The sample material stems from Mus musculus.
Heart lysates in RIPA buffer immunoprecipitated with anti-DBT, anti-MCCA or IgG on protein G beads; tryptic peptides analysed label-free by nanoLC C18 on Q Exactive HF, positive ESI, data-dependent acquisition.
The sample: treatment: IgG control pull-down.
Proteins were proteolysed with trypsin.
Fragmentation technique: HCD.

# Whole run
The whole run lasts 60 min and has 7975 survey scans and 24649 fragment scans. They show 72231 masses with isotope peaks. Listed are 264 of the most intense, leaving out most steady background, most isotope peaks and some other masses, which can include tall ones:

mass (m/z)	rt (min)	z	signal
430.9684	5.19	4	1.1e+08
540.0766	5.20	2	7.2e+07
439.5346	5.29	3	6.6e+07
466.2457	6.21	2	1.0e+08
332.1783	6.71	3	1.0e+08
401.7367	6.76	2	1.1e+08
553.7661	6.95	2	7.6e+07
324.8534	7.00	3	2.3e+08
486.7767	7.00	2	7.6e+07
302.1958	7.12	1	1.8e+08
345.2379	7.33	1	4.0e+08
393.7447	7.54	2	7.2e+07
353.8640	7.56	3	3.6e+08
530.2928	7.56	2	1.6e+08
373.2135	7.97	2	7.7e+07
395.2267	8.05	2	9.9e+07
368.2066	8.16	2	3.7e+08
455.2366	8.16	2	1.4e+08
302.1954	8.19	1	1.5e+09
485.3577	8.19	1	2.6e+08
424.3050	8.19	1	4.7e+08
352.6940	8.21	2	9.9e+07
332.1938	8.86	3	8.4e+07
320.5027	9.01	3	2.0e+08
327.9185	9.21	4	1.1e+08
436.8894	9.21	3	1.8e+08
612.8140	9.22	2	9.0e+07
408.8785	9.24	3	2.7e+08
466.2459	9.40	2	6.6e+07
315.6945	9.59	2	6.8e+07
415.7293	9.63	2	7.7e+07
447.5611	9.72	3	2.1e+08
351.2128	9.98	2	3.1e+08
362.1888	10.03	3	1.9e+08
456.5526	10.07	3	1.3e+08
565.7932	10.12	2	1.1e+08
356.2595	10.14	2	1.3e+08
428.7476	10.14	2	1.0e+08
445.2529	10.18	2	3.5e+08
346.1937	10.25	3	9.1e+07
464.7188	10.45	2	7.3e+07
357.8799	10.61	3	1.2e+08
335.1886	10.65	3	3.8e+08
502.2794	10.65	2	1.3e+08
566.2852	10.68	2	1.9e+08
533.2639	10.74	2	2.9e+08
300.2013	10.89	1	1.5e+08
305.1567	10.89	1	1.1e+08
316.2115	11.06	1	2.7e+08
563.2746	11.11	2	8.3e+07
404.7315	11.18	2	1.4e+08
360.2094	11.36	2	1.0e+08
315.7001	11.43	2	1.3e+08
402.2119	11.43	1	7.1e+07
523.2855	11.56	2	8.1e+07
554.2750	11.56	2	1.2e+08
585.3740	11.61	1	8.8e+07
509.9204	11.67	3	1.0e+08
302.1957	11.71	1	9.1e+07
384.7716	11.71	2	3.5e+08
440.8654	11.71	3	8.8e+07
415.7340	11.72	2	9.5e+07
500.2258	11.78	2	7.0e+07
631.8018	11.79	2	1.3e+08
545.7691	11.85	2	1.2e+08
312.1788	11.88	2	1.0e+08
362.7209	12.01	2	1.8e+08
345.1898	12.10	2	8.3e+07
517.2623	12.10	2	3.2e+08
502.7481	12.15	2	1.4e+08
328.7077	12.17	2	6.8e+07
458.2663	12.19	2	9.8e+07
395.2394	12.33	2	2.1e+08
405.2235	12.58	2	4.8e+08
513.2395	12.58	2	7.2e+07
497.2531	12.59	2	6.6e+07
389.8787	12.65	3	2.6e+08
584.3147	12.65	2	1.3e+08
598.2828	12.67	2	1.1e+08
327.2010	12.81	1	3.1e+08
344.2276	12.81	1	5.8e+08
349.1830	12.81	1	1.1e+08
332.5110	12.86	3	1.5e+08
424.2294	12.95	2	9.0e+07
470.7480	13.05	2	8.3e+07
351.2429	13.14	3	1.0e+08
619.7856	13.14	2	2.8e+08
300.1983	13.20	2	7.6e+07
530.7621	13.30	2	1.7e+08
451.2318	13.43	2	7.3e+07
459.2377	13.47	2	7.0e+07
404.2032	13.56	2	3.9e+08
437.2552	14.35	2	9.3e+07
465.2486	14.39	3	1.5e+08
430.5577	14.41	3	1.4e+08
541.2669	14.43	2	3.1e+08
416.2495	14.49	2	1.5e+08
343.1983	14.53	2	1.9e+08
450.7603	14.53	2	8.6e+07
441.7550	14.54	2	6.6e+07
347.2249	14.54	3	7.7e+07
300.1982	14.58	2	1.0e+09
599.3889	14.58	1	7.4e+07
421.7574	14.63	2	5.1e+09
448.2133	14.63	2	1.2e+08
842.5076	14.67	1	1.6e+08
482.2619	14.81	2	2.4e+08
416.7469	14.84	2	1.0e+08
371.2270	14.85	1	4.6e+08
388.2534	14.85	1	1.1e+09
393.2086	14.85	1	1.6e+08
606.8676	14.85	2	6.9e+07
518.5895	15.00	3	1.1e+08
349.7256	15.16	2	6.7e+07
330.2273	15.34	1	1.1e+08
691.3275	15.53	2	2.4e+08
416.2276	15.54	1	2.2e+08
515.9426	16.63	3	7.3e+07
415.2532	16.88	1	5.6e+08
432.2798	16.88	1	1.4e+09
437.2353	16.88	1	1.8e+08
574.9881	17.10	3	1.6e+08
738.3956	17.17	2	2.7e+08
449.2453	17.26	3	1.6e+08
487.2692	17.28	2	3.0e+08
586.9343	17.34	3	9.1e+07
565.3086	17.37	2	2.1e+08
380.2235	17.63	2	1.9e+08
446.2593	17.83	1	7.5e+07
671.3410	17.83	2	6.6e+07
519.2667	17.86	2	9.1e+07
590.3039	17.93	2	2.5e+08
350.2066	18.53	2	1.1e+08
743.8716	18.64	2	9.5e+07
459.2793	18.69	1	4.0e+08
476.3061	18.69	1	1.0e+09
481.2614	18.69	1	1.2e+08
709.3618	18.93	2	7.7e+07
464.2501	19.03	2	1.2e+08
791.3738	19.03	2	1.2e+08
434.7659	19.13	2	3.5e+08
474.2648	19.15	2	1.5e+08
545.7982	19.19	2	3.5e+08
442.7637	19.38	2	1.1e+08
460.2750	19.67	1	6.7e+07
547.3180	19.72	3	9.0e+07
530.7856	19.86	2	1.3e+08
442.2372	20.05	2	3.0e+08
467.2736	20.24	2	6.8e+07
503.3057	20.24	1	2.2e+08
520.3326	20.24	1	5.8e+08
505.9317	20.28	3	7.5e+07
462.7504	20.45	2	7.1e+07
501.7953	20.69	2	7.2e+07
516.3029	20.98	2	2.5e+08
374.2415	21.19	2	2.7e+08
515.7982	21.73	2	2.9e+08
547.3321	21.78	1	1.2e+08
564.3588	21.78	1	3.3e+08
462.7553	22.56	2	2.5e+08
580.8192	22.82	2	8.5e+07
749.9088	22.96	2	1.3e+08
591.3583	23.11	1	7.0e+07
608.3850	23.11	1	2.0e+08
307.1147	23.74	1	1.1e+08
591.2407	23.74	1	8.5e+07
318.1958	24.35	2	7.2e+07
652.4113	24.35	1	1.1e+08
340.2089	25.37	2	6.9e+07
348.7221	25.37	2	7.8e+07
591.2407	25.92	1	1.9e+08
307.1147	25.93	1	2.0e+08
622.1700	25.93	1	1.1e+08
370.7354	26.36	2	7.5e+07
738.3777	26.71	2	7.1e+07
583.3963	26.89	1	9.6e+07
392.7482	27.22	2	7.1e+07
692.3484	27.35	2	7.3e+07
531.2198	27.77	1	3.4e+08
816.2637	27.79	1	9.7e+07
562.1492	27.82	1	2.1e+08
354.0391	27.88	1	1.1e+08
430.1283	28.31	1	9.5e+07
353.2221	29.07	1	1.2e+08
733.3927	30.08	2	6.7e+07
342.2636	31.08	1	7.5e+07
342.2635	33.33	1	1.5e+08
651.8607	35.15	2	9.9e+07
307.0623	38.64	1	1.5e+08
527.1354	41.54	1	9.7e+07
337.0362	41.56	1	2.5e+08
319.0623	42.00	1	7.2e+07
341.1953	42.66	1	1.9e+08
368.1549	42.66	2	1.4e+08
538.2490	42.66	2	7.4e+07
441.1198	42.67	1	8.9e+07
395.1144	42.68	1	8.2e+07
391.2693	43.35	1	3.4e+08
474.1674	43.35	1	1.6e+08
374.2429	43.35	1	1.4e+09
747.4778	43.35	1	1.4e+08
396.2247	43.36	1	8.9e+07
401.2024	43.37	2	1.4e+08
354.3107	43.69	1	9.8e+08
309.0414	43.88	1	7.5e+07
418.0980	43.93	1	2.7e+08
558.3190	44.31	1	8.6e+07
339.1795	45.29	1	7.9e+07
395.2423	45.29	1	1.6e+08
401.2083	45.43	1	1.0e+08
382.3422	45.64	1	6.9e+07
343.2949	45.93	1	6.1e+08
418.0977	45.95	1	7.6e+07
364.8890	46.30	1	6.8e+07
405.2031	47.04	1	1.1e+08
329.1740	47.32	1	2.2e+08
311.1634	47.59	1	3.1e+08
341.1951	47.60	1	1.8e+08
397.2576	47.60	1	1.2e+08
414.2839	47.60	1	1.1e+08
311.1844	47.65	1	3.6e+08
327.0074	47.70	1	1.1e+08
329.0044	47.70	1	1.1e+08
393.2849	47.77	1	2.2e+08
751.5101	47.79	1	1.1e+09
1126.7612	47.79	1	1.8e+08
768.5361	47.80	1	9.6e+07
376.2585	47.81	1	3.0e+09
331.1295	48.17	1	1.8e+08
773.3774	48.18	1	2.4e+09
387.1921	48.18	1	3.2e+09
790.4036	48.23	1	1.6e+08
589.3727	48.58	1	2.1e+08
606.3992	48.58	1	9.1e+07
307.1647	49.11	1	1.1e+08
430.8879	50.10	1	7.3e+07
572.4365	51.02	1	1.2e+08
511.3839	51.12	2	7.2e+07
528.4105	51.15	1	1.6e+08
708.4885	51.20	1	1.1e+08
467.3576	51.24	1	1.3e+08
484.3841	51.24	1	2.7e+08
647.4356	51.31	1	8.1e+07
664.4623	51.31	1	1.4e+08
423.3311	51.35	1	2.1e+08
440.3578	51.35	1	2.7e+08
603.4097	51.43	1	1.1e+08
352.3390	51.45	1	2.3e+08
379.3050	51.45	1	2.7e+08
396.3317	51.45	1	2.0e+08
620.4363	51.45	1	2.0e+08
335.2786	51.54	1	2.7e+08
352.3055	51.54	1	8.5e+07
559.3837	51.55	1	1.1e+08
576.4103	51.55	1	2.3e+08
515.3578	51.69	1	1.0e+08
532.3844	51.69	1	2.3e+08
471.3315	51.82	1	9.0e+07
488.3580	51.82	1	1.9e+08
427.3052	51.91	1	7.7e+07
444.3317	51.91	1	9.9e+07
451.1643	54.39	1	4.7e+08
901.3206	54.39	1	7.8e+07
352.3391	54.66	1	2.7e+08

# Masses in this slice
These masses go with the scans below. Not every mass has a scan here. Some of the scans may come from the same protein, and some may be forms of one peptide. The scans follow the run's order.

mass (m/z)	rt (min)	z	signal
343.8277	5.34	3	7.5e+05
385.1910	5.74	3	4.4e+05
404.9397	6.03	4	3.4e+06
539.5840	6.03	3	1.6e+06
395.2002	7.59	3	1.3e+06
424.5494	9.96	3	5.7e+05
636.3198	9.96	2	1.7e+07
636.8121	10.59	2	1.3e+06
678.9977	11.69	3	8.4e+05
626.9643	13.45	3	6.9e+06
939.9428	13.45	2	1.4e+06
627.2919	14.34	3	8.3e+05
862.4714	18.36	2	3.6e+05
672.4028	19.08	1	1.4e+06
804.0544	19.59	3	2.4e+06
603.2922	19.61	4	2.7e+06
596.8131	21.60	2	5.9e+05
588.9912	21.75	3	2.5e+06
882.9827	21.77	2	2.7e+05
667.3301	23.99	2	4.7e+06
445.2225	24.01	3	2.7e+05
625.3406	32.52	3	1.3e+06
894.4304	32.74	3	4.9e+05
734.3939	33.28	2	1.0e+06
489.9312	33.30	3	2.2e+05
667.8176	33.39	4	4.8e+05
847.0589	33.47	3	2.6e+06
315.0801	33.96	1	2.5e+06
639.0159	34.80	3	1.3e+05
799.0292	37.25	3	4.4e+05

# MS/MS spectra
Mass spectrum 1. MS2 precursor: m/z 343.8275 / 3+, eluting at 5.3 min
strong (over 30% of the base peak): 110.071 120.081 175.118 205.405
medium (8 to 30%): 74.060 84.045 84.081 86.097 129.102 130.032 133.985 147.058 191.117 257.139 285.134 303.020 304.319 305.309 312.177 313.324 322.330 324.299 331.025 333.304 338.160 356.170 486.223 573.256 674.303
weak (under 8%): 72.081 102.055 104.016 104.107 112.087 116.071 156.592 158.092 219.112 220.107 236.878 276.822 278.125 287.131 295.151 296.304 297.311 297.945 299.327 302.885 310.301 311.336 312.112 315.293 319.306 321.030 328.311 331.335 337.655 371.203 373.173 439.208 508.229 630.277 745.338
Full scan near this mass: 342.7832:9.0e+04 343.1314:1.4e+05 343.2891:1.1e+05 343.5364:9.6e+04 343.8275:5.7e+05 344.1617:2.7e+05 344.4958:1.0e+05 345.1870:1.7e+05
Assignment: HFATSC(pam)HR, probability 90%
Peak assignments:
m/z 74.06: Imm-T
m/z 110.07: Imm-H
m/z 112.09: Imm-R-NH3
m/z 120.08: Imm-F
m/z 156.59: y2²⁺
m/z 158.09: y1-NH3
m/z 175.12: y1
m/z 191.12: int FA-CO
m/z 219.11: int FA
m/z 220.11: b4-H2O²⁺
m/z 257.14: a2
m/z 278.13: y4-H2O²⁺
m/z 285.13: b2
m/z 287.13: y4²⁺
m/z 295.15: y2-NH3
m/z 312.11: int C(pam)H
m/z 312.18: y2
m/z 337.66: y5²⁺
m/z 338.16: b3-H2O
m/z 356.17: b3
m/z 373.17: y6²⁺
m/z 439.21: b4-H2O
m/z 486.22: y3
m/z 573.26: y4
m/z 674.30: y5
m/z 745.34: y6

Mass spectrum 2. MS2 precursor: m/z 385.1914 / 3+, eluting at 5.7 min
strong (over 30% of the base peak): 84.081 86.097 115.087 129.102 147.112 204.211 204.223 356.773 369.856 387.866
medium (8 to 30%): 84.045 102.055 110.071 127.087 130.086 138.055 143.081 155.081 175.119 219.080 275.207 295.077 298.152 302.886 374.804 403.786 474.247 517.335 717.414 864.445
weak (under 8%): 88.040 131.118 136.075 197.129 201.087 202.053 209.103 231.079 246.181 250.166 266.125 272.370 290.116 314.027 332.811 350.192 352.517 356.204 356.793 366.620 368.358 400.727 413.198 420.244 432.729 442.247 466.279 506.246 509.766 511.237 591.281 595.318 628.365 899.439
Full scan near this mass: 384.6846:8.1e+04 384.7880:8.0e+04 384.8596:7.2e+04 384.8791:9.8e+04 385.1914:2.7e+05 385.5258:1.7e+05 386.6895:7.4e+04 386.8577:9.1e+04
Assignment: AAM(ox)M(ox)AEELKK, probability 99%
Peak assignments:
m/z 84.05: Imm-E-H2O
m/z 84.08: Imm-K-NH3
m/z 86.10: Imm-L/I
m/z 102.06: Imm-E
m/z 115.09: a2
m/z 129.10: y1-H2O
m/z 130.09: y1-NH3
m/z 143.08: b2
m/z 147.11: y1
m/z 250.17: y4-H2O²⁺
m/z 275.21: y2
m/z 290.12: b3
m/z 400.73: y7-CH4SO²⁺
m/z 432.73: y7²⁺
m/z 474.25: y8-CH4SO²⁺
m/z 506.25: y8²⁺
m/z 517.34: y4
m/z 628.37: y5-H2O
m/z 717.41: y6
m/z 864.45: y7

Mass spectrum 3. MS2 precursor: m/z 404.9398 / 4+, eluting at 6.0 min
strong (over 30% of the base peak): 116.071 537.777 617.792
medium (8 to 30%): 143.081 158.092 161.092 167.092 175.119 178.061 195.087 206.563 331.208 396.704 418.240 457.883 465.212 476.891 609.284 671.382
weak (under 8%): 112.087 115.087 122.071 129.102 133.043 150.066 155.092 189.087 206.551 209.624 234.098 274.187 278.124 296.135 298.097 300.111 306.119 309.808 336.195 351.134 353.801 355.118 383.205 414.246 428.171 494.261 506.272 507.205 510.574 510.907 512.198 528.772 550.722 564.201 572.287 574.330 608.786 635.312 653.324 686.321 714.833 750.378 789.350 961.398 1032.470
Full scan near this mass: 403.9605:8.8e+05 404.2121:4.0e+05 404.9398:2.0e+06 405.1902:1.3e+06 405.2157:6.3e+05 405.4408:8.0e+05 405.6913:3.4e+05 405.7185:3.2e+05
Assignment: STGHC(cam)SC(cam)RPGVSGVR, probability 99%
Peak assignments:
m/z 112.09: Imm-R-NH3
m/z 133.04: Imm-C(cam)
m/z 158.09: y1-NH3
m/z 161.09: a2
m/z 167.09: int GH-CO
m/z 175.12: y1
m/z 189.09: b2
m/z 195.09: int GH
m/z 209.62: y4²⁺
m/z 274.19: y2
m/z 278.12: int TGH-H2O
m/z 296.14: int TGH
m/z 298.10: int HC(cam)
m/z 331.21: y3
m/z 336.20: y7²⁺
m/z 355.12: int GHC(cam)
m/z 414.25: y8²⁺
m/z 418.24: y4
m/z 457.88: y12³⁺
m/z 476.89: y13³⁺
m/z 494.26: y9²⁺
m/z 510.57: y14³⁺
m/z 510.91: y14³⁺ M+1
m/z 528.77: y10-H2O²⁺
m/z 537.78: y10²⁺
m/z 550.72: b10²⁺
m/z 564.20: int C(cam)SC(cam)R
m/z 574.33: y6
m/z 608.79: y11-H2O²⁺
m/z 609.28: y11-NH3²⁺
m/z 617.79: y11²⁺
m/z 671.38: y7
m/z 686.32: y12²⁺
m/z 714.83: y13²⁺

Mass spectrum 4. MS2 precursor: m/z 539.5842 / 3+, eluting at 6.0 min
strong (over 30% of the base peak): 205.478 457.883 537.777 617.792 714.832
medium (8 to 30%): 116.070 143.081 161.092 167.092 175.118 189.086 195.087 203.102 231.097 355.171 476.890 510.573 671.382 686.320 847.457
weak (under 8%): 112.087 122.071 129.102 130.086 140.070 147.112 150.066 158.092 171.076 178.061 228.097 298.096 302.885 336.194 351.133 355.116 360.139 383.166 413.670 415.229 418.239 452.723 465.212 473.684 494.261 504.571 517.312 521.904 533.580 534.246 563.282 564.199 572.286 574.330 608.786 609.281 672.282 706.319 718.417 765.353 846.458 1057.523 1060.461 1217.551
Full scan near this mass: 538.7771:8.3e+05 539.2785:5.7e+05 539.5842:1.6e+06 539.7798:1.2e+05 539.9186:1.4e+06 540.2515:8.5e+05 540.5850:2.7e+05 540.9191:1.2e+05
The same neutral mass as scan 3, at another charge and at about the same time. Recurring here: that scan's y9²⁺, y10²⁺, y11²⁺, y12²⁺, y12³⁺, y13²⁺, y13³⁺ and y14³⁺.
Assignment: STGHC(cam)SC(cam)RPGVSGVR, probability 99%
Peak assignments:
m/z 112.09: Imm-R-NH3
m/z 158.09: y1-NH3
m/z 161.09: a2
m/z 167.09: int GH-CO
m/z 171.08: b2-H2O
m/z 175.12: y1
m/z 189.09: b2
m/z 195.09: int GH
m/z 228.10: b3-H2O
m/z 298.10: int HC(cam)
m/z 336.19: y7²⁺
m/z 355.12: int GHC(cam)
m/z 355.17: a4
m/z 383.17: b4
m/z 418.24: y4
m/z 457.88: y12³⁺
m/z 473.68: b8²⁺
m/z 476.89: y13³⁺
m/z 494.26: y9²⁺
m/z 510.57: y14³⁺
m/z 517.31: y5
m/z 533.58: p-H2O³⁺
m/z 537.78: y10²⁺
m/z 564.20: int C(cam)SC(cam)R
m/z 574.33: y6
m/z 608.79: y11-H2O²⁺
m/z 609.28: y11-NH3²⁺
m/z 617.79: y11²⁺
m/z 671.38: y7
m/z 672.28: b13²⁺
m/z 686.32: y12²⁺
m/z 706.32: y13-NH3²⁺
m/z 714.83: y13²⁺
m/z 765.35: y14²⁺
m/z 1057.52: y10-NH3
m/z 1217.55: y11-NH3

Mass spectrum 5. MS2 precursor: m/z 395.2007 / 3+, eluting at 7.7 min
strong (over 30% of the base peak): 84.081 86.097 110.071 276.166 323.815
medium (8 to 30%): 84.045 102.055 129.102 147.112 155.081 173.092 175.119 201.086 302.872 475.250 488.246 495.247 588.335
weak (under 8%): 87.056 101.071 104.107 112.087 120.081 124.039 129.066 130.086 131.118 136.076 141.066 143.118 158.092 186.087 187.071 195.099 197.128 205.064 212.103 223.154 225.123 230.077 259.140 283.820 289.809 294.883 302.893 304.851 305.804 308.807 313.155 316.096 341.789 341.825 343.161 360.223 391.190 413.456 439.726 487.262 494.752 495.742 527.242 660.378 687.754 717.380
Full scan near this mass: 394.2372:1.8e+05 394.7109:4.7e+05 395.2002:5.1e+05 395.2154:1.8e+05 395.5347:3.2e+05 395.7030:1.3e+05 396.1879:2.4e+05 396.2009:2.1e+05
Assignment: IQGM(ox)LHPN(deam)TR, probability 99%
Peak assignments:
m/z 84.05: Imm-Q-NH3
m/z 86.10: Imm-L/I
m/z 101.07: Imm-Q
m/z 110.07: Imm-H
m/z 112.09: Imm-R-NH3
m/z 158.09: y1-NH3
m/z 175.12: y1
m/z 225.12: b2-NH3
m/z 259.14: y2-NH3
m/z 276.17: y2
m/z 313.16: y5²⁺
m/z 391.19: y3
m/z 488.25: y4
m/z 527.24: y9-NH3²⁺

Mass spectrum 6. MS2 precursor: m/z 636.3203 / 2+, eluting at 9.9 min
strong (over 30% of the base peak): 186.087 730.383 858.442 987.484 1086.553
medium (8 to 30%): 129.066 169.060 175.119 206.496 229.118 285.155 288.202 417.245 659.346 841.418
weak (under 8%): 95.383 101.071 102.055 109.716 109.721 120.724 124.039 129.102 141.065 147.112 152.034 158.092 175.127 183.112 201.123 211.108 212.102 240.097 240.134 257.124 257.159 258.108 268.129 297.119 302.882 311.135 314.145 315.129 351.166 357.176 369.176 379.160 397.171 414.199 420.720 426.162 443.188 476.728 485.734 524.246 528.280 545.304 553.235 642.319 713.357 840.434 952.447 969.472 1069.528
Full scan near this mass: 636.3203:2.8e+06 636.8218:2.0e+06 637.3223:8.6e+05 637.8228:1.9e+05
Assignment: GQVEQANQELR, probability 99%
Peak assignments:
m/z 101.07: Imm-Q
m/z 102.06: Imm-E
m/z 158.09: a2
m/z 169.06: b2-NH3
m/z 175.12: y1
m/z 186.09: b2
m/z 201.12: int VE-CO
m/z 211.11: int VE-H2O
m/z 229.12: int VE
m/z 240.10: int EQ-H2O
m/z 257.16: a3
m/z 258.11: int EQ
m/z 268.13: b3-NH3
m/z 285.16: b3
m/z 288.20: y2
m/z 314.15: int QAN
m/z 357.18: int QVE
m/z 397.17: b4-NH3
m/z 414.20: b4
m/z 417.25: y3
m/z 420.72: y7-H2O²⁺
m/z 443.19: int EQAN
m/z 485.73: y8-NH3²⁺
m/z 524.25: b5-H2O
m/z 528.28: y4-NH3
m/z 545.30: y4
m/z 642.32: y5-NH3
m/z 659.35: y5
m/z 713.36: y6-NH3
m/z 730.38: y6
m/z 840.43: y7-H2O
m/z 841.42: y7-NH3
m/z 858.44: y7
m/z 969.47: y8-H2O
m/z 987.48: y8
m/z 1069.53: y9-NH3
m/z 1086.55: y9

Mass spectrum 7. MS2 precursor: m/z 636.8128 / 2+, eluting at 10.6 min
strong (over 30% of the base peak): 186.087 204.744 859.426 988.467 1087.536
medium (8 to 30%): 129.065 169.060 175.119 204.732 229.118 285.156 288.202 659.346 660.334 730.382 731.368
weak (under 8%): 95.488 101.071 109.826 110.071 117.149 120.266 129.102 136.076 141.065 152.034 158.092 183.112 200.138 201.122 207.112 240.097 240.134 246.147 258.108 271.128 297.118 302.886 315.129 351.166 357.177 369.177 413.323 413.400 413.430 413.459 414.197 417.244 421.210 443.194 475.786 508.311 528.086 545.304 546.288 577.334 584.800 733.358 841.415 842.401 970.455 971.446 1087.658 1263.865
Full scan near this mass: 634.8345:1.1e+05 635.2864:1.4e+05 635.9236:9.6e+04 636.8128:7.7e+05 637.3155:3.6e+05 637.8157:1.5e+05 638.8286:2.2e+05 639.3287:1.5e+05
Assignment: GQVEQAN(deam)QELR, probability 45%; GQVEQANQ(deam)ELR, probability 40%; GQVEQ(deam)ANQELR, probability 10%
The peaks do not settle the modification site.
Peak assignments (top candidate):
m/z 101.07: Imm-Q
m/z 158.09: a2
m/z 169.06: b2-NH3
m/z 175.12: y1
m/z 186.09: b2
m/z 201.12: int VE-CO
m/z 229.12: int VE
m/z 240.10: int EQ-H2O
m/z 258.11: int EQ
m/z 285.16: b3
m/z 288.20: y2
m/z 315.13: int QAN(deam)
m/z 357.18: y6-H2O²⁺
m/z 414.20: b4
m/z 417.24: y3
m/z 421.21: y7-H2O²⁺
m/z 545.30: y4
m/z 660.33: y5
m/z 731.37: y6
m/z 841.42: y7-H2O
m/z 842.40: y7-NH3
m/z 859.43: y7
m/z 970.46: y8-H2O
m/z 971.45: y8-NH3
m/z 988.47: y8
m/z 1087.54: y9

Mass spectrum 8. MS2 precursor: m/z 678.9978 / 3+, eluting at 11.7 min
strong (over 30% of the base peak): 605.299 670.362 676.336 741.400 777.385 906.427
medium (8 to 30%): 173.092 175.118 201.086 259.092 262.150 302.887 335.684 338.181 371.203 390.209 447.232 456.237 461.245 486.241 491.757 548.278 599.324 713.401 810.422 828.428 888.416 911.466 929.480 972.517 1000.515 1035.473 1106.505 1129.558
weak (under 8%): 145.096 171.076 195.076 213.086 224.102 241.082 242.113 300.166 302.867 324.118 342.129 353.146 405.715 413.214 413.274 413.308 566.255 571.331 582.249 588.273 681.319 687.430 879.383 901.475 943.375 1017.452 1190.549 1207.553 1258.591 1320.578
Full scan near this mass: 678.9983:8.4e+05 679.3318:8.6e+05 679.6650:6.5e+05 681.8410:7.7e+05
Assignment: RAGNSLAASTAEETAGSAQSR, probability 99%
Peak assignments:
m/z 145.10: int TA-CO
m/z 173.09: int TA
m/z 175.12: y1
m/z 201.09: int AE
m/z 241.08: int EE-H2O
m/z 259.09: int EE
m/z 262.15: y2
m/z 300.17: b6²⁺
m/z 335.68: b7²⁺
m/z 371.20: b8²⁺
m/z 390.21: y3
m/z 405.72: b9-H2O²⁺
m/z 456.24: b10-H2O²⁺
m/z 461.25: y4
m/z 486.24: b5
m/z 491.76: b11-H2O²⁺
m/z 548.28: y5
m/z 571.33: a6
m/z 588.27: y6-NH3
m/z 599.32: b6
m/z 605.30: y6
m/z 670.36: b7
m/z 676.34: y7
m/z 713.40: a8
m/z 741.40: b8
m/z 777.39: y8
m/z 810.42: b9-H2O
m/z 828.43: b9
m/z 888.42: y9-H2O
m/z 906.43: y9
m/z 911.47: b10-H2O
m/z 929.48: b10
m/z 972.52: a11
m/z 1000.52: b11
m/z 1017.45: y10-H2O
m/z 1035.47: y10
m/z 1106.51: y11
m/z 1129.56: b12
m/z 1207.55: y12
m/z 1258.59: b13

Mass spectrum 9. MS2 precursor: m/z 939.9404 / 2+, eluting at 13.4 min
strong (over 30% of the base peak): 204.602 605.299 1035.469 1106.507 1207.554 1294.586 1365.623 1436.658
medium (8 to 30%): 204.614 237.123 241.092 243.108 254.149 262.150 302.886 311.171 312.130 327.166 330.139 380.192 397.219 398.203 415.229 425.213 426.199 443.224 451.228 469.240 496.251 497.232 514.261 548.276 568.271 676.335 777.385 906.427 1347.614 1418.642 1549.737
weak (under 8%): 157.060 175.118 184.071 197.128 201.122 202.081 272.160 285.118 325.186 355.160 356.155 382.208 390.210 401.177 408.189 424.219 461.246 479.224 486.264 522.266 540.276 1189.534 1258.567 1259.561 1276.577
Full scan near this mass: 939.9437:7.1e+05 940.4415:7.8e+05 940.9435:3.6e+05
Against scan 8, the neutral mass is about 156.11 Da lighter. The peaks in common include that scan's y5, y6, y7, y8, y9, y10, y11 and y12. Moved by the same mass: that scan's b5 to 330.14 (b4 here), b6 to 443.22 (b5 here), b7 to 514.26 (b6 here).
Assignment: AGNSLAASTAEETAGSAQSR, probability 99%
Peak assignments:
m/z 175.12: y1
m/z 184.07: int NS-H2O
m/z 201.12: int SL
m/z 202.08: int NS
m/z 243.11: b3
m/z 254.15: int SLA-H2O
m/z 262.15: y2
m/z 272.16: int SLA
m/z 312.13: b4-H2O
m/z 330.14: b4
m/z 390.21: y3
m/z 415.23: a5
m/z 425.21: b5-H2O
m/z 426.20: b5-NH3
m/z 443.22: b5
m/z 461.25: y4
m/z 486.26: a6
m/z 496.25: b6-H2O
m/z 497.23: b6-NH3
m/z 514.26: b6
m/z 548.28: y5
m/z 568.27: b7-NH3
m/z 605.30: y6
m/z 676.34: y7
m/z 777.39: y8
m/z 906.43: y9
m/z 1035.47: y10
m/z 1106.51: y11
m/z 1189.53: y12-H2O
m/z 1207.55: y12
m/z 1276.58: y13-H2O
m/z 1294.59: y13
m/z 1347.61: y14-H2O
m/z 1365.62: y14
m/z 1418.64: b16
m/z 1436.66: y15
m/z 1549.74: y16

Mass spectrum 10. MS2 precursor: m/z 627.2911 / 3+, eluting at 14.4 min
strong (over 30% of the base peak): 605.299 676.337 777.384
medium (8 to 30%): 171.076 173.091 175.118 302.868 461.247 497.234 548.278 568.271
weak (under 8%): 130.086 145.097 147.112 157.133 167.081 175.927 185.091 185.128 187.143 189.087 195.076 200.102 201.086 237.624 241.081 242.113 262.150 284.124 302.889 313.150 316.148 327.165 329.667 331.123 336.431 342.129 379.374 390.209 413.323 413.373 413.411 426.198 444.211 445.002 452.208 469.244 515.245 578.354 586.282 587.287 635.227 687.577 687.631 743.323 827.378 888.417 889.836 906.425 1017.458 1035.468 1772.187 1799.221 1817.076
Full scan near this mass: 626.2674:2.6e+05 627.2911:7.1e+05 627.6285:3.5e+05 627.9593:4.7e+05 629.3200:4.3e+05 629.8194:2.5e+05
Against scan 9, the neutral mass is about 0.99 Da heavier. Shared peaks include scan 9's y3, y4, y5, y6, y7, y8, y9 and y10. Moved by the same mass: scan 9's b4 to 331.12, b5 to 444.21, b6 to 515.25.
Assignment: AGN(deam)SLAASTAEETAGSAQSR, probability 95%
Peak assignments:
m/z 145.10: int TA-CO
m/z 157.13: int LA-CO
m/z 171.08: int ST-H2O
m/z 173.09: int TA
m/z 175.12: y1
m/z 185.13: int LA
m/z 189.09: int ST
m/z 200.10: int AQ
m/z 201.09: int AE
m/z 262.15: y2
m/z 316.15: int N(deam)SL
m/z 329.67: y7-H2O²⁺
m/z 331.12: b4
m/z 390.21: y3
m/z 426.20: b5-H2O
m/z 444.21: b5
m/z 461.25: y4
m/z 497.23: b6-H2O
m/z 515.25: b6
m/z 548.28: y5
m/z 568.27: b7-H2O
m/z 586.28: b7
m/z 587.29: y6-H2O
m/z 605.30: y6
m/z 676.34: y7
m/z 777.38: y8
m/z 888.42: y9-H2O
m/z 906.43: y9
m/z 1017.46: y10-H2O
m/z 1035.47: y10

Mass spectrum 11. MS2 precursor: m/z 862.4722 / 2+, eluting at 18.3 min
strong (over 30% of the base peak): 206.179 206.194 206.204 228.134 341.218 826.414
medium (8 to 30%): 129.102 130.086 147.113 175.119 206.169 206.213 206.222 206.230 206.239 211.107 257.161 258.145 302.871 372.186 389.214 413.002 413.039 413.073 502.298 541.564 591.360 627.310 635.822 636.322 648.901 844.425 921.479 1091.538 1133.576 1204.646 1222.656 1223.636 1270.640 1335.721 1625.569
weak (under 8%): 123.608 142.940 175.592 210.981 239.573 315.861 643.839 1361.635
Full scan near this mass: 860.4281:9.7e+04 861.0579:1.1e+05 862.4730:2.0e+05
Assignment: VQLLHSQN(deam)TSLINQK, probability 60%; VQLLHSQ(deam)NTSLINQK, probability 40%
The peaks do not settle the modification site.
Peak assignments (top candidate):
m/z 129.10: y1-H2O
m/z 130.09: y1-NH3
m/z 147.11: y1
m/z 211.11: b2-NH3
m/z 228.13: b2
m/z 257.16: y2-H2O
m/z 258.15: y2-NH3
m/z 341.22: b3
m/z 372.19: y3-NH3
m/z 389.21: y3
m/z 502.30: y4
m/z 591.36: b5
m/z 627.31: y11-NH3²⁺
m/z 635.82: y11²⁺
m/z 636.32: y11²⁺ M+1
m/z 921.48: b8
m/z 1091.54: b10-H2O
m/z 1133.58: y10
m/z 1270.64: y11
m/z 1335.72: b12

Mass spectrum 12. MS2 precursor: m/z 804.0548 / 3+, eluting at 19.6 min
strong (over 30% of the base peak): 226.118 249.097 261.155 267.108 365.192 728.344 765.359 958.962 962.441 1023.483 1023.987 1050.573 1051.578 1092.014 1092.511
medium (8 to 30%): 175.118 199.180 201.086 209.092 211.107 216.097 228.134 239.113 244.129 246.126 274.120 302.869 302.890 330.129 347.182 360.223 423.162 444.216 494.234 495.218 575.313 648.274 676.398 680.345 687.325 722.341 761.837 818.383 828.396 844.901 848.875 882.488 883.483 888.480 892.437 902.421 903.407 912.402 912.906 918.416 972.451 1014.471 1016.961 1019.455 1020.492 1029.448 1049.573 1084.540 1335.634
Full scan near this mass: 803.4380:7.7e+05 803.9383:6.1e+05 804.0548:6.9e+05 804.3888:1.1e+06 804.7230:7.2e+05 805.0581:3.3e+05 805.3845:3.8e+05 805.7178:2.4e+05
Assignment: VQHELDEAEERADIAESQVNK, probability 99%
Peak assignments:
m/z 211.11: b2-NH3
m/z 228.13: b2
m/z 244.13: y2-NH3
m/z 261.16: y2
m/z 330.13: int EAE
m/z 347.18: b3-H2O
m/z 360.22: y3
m/z 365.19: b3
m/z 494.23: b4
m/z 495.22: int HELD
m/z 575.31: y5
m/z 680.35: y12²⁺
m/z 687.33: y6-NH3
m/z 722.34: b6
m/z 728.34: y19³⁺
m/z 761.84: b13²⁺
m/z 818.38: b14²⁺
m/z 844.90: y15²⁺
m/z 888.48: y8
m/z 902.42: y16²⁺
m/z 918.42: b16²⁺
m/z 958.96: y17²⁺
m/z 1014.47: y18-H2O²⁺
m/z 1016.96: b18-H2O²⁺
m/z 1023.48: y18²⁺
m/z 1023.99: y18²⁺ M+1
m/z 1092.01: y19²⁺
m/z 1092.51: y19²⁺ M+1

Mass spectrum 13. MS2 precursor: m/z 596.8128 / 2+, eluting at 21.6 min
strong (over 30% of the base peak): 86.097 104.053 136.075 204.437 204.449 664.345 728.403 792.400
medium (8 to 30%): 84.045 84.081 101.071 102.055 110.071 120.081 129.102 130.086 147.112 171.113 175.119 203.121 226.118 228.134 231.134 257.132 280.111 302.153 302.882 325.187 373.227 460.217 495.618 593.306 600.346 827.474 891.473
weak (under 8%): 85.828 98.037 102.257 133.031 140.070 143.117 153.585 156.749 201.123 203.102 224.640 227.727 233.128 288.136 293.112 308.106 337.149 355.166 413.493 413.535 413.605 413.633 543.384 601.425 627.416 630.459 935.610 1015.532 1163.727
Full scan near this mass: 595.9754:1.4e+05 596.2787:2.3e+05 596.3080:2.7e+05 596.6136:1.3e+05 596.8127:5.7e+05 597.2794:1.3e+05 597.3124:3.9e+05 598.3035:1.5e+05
Assignment: LGMVQAIM(ox)SAR, probability 99%
Peak assignments:
m/z 84.05: Imm-Q-NH3
m/z 86.10: Imm-L/I
m/z 101.07: Imm-Q
m/z 104.05: Imm-M
m/z 143.12: a2
m/z 171.11: b2
m/z 175.12: y1
m/z 288.14: int GMV
m/z 302.15: b3
m/z 593.31: y5
m/z 600.35: y6-CH4SO
m/z 664.35: y6
m/z 728.40: y7-CH4SO
m/z 792.40: y7
m/z 827.47: y8-CH4SO
m/z 891.47: y8
m/z 1015.53: y10-CH4SO

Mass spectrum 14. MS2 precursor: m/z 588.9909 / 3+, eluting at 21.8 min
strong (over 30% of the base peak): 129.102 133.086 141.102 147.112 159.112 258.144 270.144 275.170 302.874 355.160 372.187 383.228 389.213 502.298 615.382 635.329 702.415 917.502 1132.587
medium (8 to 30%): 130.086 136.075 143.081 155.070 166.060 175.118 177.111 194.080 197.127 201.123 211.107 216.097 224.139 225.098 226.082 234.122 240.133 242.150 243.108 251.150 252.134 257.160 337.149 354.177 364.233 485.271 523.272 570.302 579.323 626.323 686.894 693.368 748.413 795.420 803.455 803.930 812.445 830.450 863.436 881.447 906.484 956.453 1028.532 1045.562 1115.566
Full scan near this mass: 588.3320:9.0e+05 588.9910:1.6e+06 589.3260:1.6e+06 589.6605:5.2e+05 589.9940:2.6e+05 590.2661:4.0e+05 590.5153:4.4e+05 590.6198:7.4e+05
Assignment: (ac)-VQLLHSQNTSLINQK, probability 85%; other, probability 15%
Peak assignments:
m/z 129.10: y1-H2O
m/z 130.09: y1-NH3
m/z 147.11: y1
m/z 201.12: int SL
m/z 216.10: int SQ
m/z 225.10: int HS
m/z 242.15: a2
m/z 243.11: int QN
m/z 251.15: int LH
m/z 252.13: b2-H2O
m/z 257.16: y2-H2O
m/z 258.14: y2-NH3
m/z 270.14: b2
m/z 275.17: y2
m/z 364.23: int LLH
m/z 372.19: y3-NH3
m/z 383.23: b3
m/z 389.21: y3
m/z 485.27: y4-NH3
m/z 502.30: y4
m/z 523.27: b9-H2O²⁺
m/z 615.38: y5
m/z 626.32: y11-H2O²⁺
m/z 635.33: y11²⁺
m/z 702.42: y6
m/z 748.41: y13²⁺
m/z 803.46: y7
m/z 803.93: y14-NH3²⁺
m/z 812.45: y14²⁺
m/z 830.45: b7-H2O
m/z 917.50: y8
m/z 1028.53: y9-NH3
m/z 1045.56: y9
m/z 1115.57: y10-NH3
m/z 1132.59: y10

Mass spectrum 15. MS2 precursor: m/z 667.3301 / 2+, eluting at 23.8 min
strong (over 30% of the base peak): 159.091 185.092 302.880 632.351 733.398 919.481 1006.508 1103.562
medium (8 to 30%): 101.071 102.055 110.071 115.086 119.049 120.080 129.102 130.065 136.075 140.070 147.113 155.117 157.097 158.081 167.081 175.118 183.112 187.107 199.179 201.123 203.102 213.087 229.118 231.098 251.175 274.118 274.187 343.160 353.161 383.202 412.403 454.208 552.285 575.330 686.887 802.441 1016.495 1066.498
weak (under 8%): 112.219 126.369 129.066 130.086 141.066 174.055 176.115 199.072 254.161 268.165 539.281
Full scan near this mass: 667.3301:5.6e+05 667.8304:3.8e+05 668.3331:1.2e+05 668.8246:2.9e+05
Assignment: ETPSWTGPGFVR, probability 99%
Peak assignments:
m/z 102.06: a1
m/z 120.08: Imm-F
m/z 157.10: int PS-CO
m/z 159.09: Imm-W
m/z 167.08: int PS-H2O
m/z 175.12: y1
m/z 185.09: int PS
m/z 203.10: a2
m/z 213.09: b2-H2O
m/z 231.10: b2
m/z 274.12: int SW
m/z 274.19: y2
m/z 552.29: y10²⁺
m/z 575.33: y5
m/z 632.35: y6
m/z 733.40: y7
m/z 919.48: y8
m/z 1006.51: y9
m/z 1103.56: y10

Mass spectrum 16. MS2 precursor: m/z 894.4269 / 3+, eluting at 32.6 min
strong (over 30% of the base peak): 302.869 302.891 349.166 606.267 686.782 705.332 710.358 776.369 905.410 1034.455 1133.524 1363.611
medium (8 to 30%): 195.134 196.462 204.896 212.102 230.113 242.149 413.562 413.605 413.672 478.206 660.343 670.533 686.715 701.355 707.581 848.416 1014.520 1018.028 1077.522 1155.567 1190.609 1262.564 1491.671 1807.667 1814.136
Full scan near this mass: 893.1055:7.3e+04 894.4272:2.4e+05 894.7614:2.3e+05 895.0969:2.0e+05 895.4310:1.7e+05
Assignment: KKM(ox)ESDLTQLQTEVEEAVQEC(cam)R(me), probability 65%; KKM(ox)ESDLTQLQTEVEEAVQE(me)C(cam)R, probability 25%
The peaks do not settle the modification site.
Peak assignments (top candidate):
m/z 212.10: int TQ-H2O
m/z 230.11: int TQ
m/z 242.15: int QL
m/z 349.17: y2
m/z 478.21: y3
m/z 606.27: y4
m/z 701.36: b12-H2O²⁺
m/z 705.33: y5
m/z 710.36: b12²⁺
m/z 776.37: y6
m/z 848.42: b7
m/z 905.41: y7
m/z 1034.46: y8
m/z 1077.52: b9
m/z 1133.52: y9
m/z 1190.61: b10
m/z 1262.56: y10
m/z 1363.61: y11
m/z 1491.67: y12

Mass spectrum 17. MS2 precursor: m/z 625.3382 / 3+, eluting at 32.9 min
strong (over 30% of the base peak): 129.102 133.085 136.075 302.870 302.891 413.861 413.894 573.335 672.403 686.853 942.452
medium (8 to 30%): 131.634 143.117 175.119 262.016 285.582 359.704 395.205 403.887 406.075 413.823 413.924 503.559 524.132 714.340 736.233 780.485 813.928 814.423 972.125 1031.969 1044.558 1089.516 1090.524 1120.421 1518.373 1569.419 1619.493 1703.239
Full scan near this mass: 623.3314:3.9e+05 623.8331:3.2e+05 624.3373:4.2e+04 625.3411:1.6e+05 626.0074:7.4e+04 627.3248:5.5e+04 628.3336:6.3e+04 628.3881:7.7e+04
Assignment: LREGQ(deam)EVEFLVTSLPR, probability 85%; other, probability 15%
Peak assignments:
m/z 175.12: y1
m/z 573.34: y5
m/z 672.40: y6
m/z 714.34: b6
m/z 942.45: b8
m/z 1089.52: b9
m/z 1090.52: b9 M+1

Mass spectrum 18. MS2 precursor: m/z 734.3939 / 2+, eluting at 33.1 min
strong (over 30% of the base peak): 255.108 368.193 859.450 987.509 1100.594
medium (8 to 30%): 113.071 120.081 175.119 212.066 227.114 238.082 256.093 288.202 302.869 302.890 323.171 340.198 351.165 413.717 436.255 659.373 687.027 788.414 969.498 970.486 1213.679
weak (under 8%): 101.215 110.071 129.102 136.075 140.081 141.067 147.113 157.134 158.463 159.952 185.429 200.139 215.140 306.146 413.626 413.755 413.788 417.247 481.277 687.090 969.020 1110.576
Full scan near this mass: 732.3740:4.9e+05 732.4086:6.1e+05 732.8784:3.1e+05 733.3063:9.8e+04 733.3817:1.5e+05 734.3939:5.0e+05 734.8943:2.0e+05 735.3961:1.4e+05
Assignment: (+26)-NNLLQAELEELR, probability 85%; other, probability 15%
Peak assignments:
m/z 113.07: a1
m/z 141.07: b1
m/z 175.12: y1
m/z 227.11: a2
m/z 238.08: b2-NH3
m/z 255.11: b2
m/z 288.20: y2
m/z 340.20: a3
m/z 351.17: b3-NH3
m/z 368.19: b3
m/z 417.25: y3
m/z 481.28: b4
m/z 659.37: y5
m/z 788.41: y6
m/z 859.45: y7
m/z 969.50: y8-H2O
m/z 970.49: y8-NH3
m/z 987.51: y8
m/z 1100.59: y9
m/z 1213.68: y10

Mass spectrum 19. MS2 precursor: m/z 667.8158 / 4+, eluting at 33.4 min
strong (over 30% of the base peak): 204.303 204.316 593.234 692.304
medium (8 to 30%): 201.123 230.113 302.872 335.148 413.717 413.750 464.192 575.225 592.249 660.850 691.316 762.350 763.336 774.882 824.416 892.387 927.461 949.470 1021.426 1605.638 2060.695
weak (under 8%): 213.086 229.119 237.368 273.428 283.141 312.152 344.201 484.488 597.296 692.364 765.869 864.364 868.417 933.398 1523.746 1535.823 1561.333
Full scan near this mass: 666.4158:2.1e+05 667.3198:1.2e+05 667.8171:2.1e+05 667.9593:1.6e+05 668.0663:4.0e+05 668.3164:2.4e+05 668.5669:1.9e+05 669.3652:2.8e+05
Assignment: KKM(ox)ESDLTQLQTEVEEAVQ(deam)EC(cam)R, probability 85%; other, probability 15%
Peak assignments:
m/z 335.15: y2
m/z 464.19: y3
m/z 575.23: y4-H2O
m/z 593.23: y4
m/z 692.30: y5
m/z 763.34: y6
m/z 765.87: b13-H2O²⁺
m/z 774.88: b13²⁺
m/z 824.42: b14²⁺
m/z 892.39: y7
m/z 949.47: b8
m/z 1021.43: y8

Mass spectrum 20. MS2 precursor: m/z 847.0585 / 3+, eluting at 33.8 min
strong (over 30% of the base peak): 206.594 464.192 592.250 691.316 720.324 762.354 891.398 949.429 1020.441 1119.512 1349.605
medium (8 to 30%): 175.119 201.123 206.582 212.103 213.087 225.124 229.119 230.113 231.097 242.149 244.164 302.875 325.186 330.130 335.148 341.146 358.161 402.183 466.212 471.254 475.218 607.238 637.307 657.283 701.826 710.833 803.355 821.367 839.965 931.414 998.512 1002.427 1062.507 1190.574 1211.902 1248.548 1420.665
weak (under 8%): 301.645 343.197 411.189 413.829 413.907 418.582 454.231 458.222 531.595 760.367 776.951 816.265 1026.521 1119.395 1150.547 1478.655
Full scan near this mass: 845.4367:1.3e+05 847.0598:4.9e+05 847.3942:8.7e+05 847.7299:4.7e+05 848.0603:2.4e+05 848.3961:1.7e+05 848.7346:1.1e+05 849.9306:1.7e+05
Assignment: KM(ox)ESDLTQLQTEVEEAVQEC(cam)R, probability 99%
Peak assignments:
m/z 175.12: y1
m/z 201.12: int DL-CO
m/z 212.10: int TQ-H2O
m/z 213.09: int TE-H2O
m/z 229.12: int DL
m/z 230.11: int TQ
m/z 231.10: int TE
m/z 242.15: int QL
m/z 325.19: int LTQ-H2O
m/z 330.13: int EEA
m/z 335.15: y2
m/z 343.20: int LTQ
m/z 358.16: int EVE
m/z 402.18: b7-H2O²⁺
m/z 411.19: b7²⁺
m/z 458.22: int DLTQ
m/z 464.19: y3
m/z 466.21: b8-H2O²⁺
m/z 471.25: int TQLQ
m/z 475.22: b8²⁺
m/z 592.25: y4
m/z 607.24: b5
m/z 637.31: b11-H2O²⁺
m/z 691.32: y5
m/z 701.83: b12-H2O²⁺
m/z 710.83: b12²⁺
m/z 720.32: b6
m/z 760.37: b13²⁺
m/z 762.35: y6
m/z 803.36: b7-H2O
m/z 821.37: b7
m/z 891.40: y7
m/z 931.41: b8-H2O
m/z 949.43: b8
m/z 998.51: b9-CH4SO
m/z 1002.43: y8-H2O
m/z 1020.44: y8
m/z 1062.51: b9
m/z 1119.51: y9
m/z 1190.57: b10
m/z 1248.55: y10
m/z 1349.61: y11
m/z 1420.67: b12

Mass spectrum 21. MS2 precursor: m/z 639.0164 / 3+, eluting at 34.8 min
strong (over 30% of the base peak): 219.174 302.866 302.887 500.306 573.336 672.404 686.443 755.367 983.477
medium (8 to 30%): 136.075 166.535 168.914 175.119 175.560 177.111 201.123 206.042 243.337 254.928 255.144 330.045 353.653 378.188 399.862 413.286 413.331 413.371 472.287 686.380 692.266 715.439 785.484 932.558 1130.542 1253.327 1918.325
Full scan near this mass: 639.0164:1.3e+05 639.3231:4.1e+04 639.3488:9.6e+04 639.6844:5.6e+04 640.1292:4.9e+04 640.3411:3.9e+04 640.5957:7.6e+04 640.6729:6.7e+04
Assignment: (ac)-LREGQEVEFLVTSLPR, probability 35%; other, probability 65%
Peak assignments:
m/z 175.12: y1
m/z 255.14: y2-NH3
m/z 378.19: b6²⁺
m/z 472.29: y4
m/z 573.34: y5
m/z 672.40: y6
m/z 755.37: b6
m/z 785.48: y7
m/z 932.56: y8
m/z 983.48: b8
m/z 1130.54: b9

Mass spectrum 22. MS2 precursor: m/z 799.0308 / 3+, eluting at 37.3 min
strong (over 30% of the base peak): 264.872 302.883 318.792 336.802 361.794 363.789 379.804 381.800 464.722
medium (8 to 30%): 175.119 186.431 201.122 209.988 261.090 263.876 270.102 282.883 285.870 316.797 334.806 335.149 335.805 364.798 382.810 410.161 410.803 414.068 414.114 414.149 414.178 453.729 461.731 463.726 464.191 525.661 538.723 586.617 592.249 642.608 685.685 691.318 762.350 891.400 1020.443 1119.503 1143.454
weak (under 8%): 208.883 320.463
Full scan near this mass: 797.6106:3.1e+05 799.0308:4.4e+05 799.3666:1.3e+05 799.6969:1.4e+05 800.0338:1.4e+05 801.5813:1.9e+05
Compared with scan 20, the neutral mass is about 144.08 Da lighter. Recurring here: that scan's y2, y3, y4, y5, y6, y7, y8 and y9.
Assignment: MESDLTQLQTEVEEAVQEC(cam)R, probability 99%
Peak assignments:
m/z 175.12: y1
m/z 261.09: b2
m/z 335.15: y2
m/z 464.19: y3
m/z 592.25: y4
m/z 691.32: y5
m/z 762.35: y6
m/z 891.40: y7
m/z 1020.44: y8
m/z 1119.50: y9

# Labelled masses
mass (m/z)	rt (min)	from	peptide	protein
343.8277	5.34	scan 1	HFATSC(pam)HR	Lamb2
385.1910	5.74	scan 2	AAM(ox)M(ox)AEELKK	Myh6 (or a close relative)
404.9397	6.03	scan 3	STGHC(cam)SC(cam)RPGVSGVR	Lamb2
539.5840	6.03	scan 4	STGHC(cam)SC(cam)RPGVSGVR	Lamb2
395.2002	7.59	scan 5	IQGM(ox)LHPN(deam)TR	Lamb2
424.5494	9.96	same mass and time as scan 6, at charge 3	GQVEQANQELR	Lamb2
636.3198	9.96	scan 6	GQVEQANQELR	Lamb2
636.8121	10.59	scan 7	GQVEQAN(deam)QELR (site uncertain)	Lamb2
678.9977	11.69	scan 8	RAGNSLAASTAEETAGSAQSR	Lamb2
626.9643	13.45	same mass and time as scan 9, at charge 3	AGNSLAASTAEETAGSAQSR	Lamb2
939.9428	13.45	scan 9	AGNSLAASTAEETAGSAQSR	Lamb2
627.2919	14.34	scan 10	AGN(deam)SLAASTAEETAGSAQSR	Lamb2
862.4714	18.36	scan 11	VQLLHSQN(deam)TSLINQK (site uncertain)	Myh6 (or a close relative)
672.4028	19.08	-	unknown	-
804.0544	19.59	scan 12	VQHELDEAEERADIAESQVNK	Myh6 (or a close relative)
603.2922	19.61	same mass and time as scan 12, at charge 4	VQHELDEAEERADIAESQVNK	Myh6 (or a close relative)
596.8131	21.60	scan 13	LGMVQAIM(ox)SAR	Lamb2
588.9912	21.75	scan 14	(ac)-VQLLHSQNTSLINQK	Myh6 (or a close relative)
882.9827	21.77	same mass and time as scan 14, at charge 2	(ac)-VQLLHSQNTSLINQK	Myh6 (or a close relative)
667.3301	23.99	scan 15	ETPSWTGPGFVR	Lamb2
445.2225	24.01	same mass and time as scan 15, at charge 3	ETPSWTGPGFVR	Lamb2
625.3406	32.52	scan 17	LREGQ(deam)EVEFLVTSLPR	Lamb2
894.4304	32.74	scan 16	KKM(ox)ESDLTQLQTEVEEAVQEC(cam)R(me) (site uncertain)	Myh6
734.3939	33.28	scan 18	(+26)-NNLLQAELEELR	Myh6 (or a close relative)
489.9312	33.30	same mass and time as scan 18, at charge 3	(+26)-NNLLQAELEELR	Myh6 (or a close relative)
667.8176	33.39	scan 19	KKM(ox)ESDLTQLQTEVEEAVQ(deam)EC(cam)R	Myh6
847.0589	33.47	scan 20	KM(ox)ESDLTQLQTEVEEAVQEC(cam)R	Myh6
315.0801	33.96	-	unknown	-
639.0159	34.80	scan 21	(ac)-LREGQEVEFLVTSLPR (only a guess)	Lamb2, if the peptide is right
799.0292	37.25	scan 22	MESDLTQLQTEVEEAVQEC(cam)R	Myh6

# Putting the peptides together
- Scans 1, 3, 4, 5, 6, 7, 8, 9, 10, 13, 15 and 17: 9 peptides of Laminin subunit beta-2 (Lamb2, Q61292). These scans cover residues 593-620, 667-676, 939-946, 1159-1173, 1239-1249, 1504-1514 and 1675-1695 of its 1799 residues. Scan 21 may belong here too.
- Scans 2, 11, 12, 14, 16, 18, 19, 20 and 22: 7 peptides of Myosin-6 (Myh6, Q02566). These scans cover residues 1680-1691, 1715-1751, 1764-1773 and 1901-1921 of its 1938 residues. 4 of the peptides could also come from a close relative.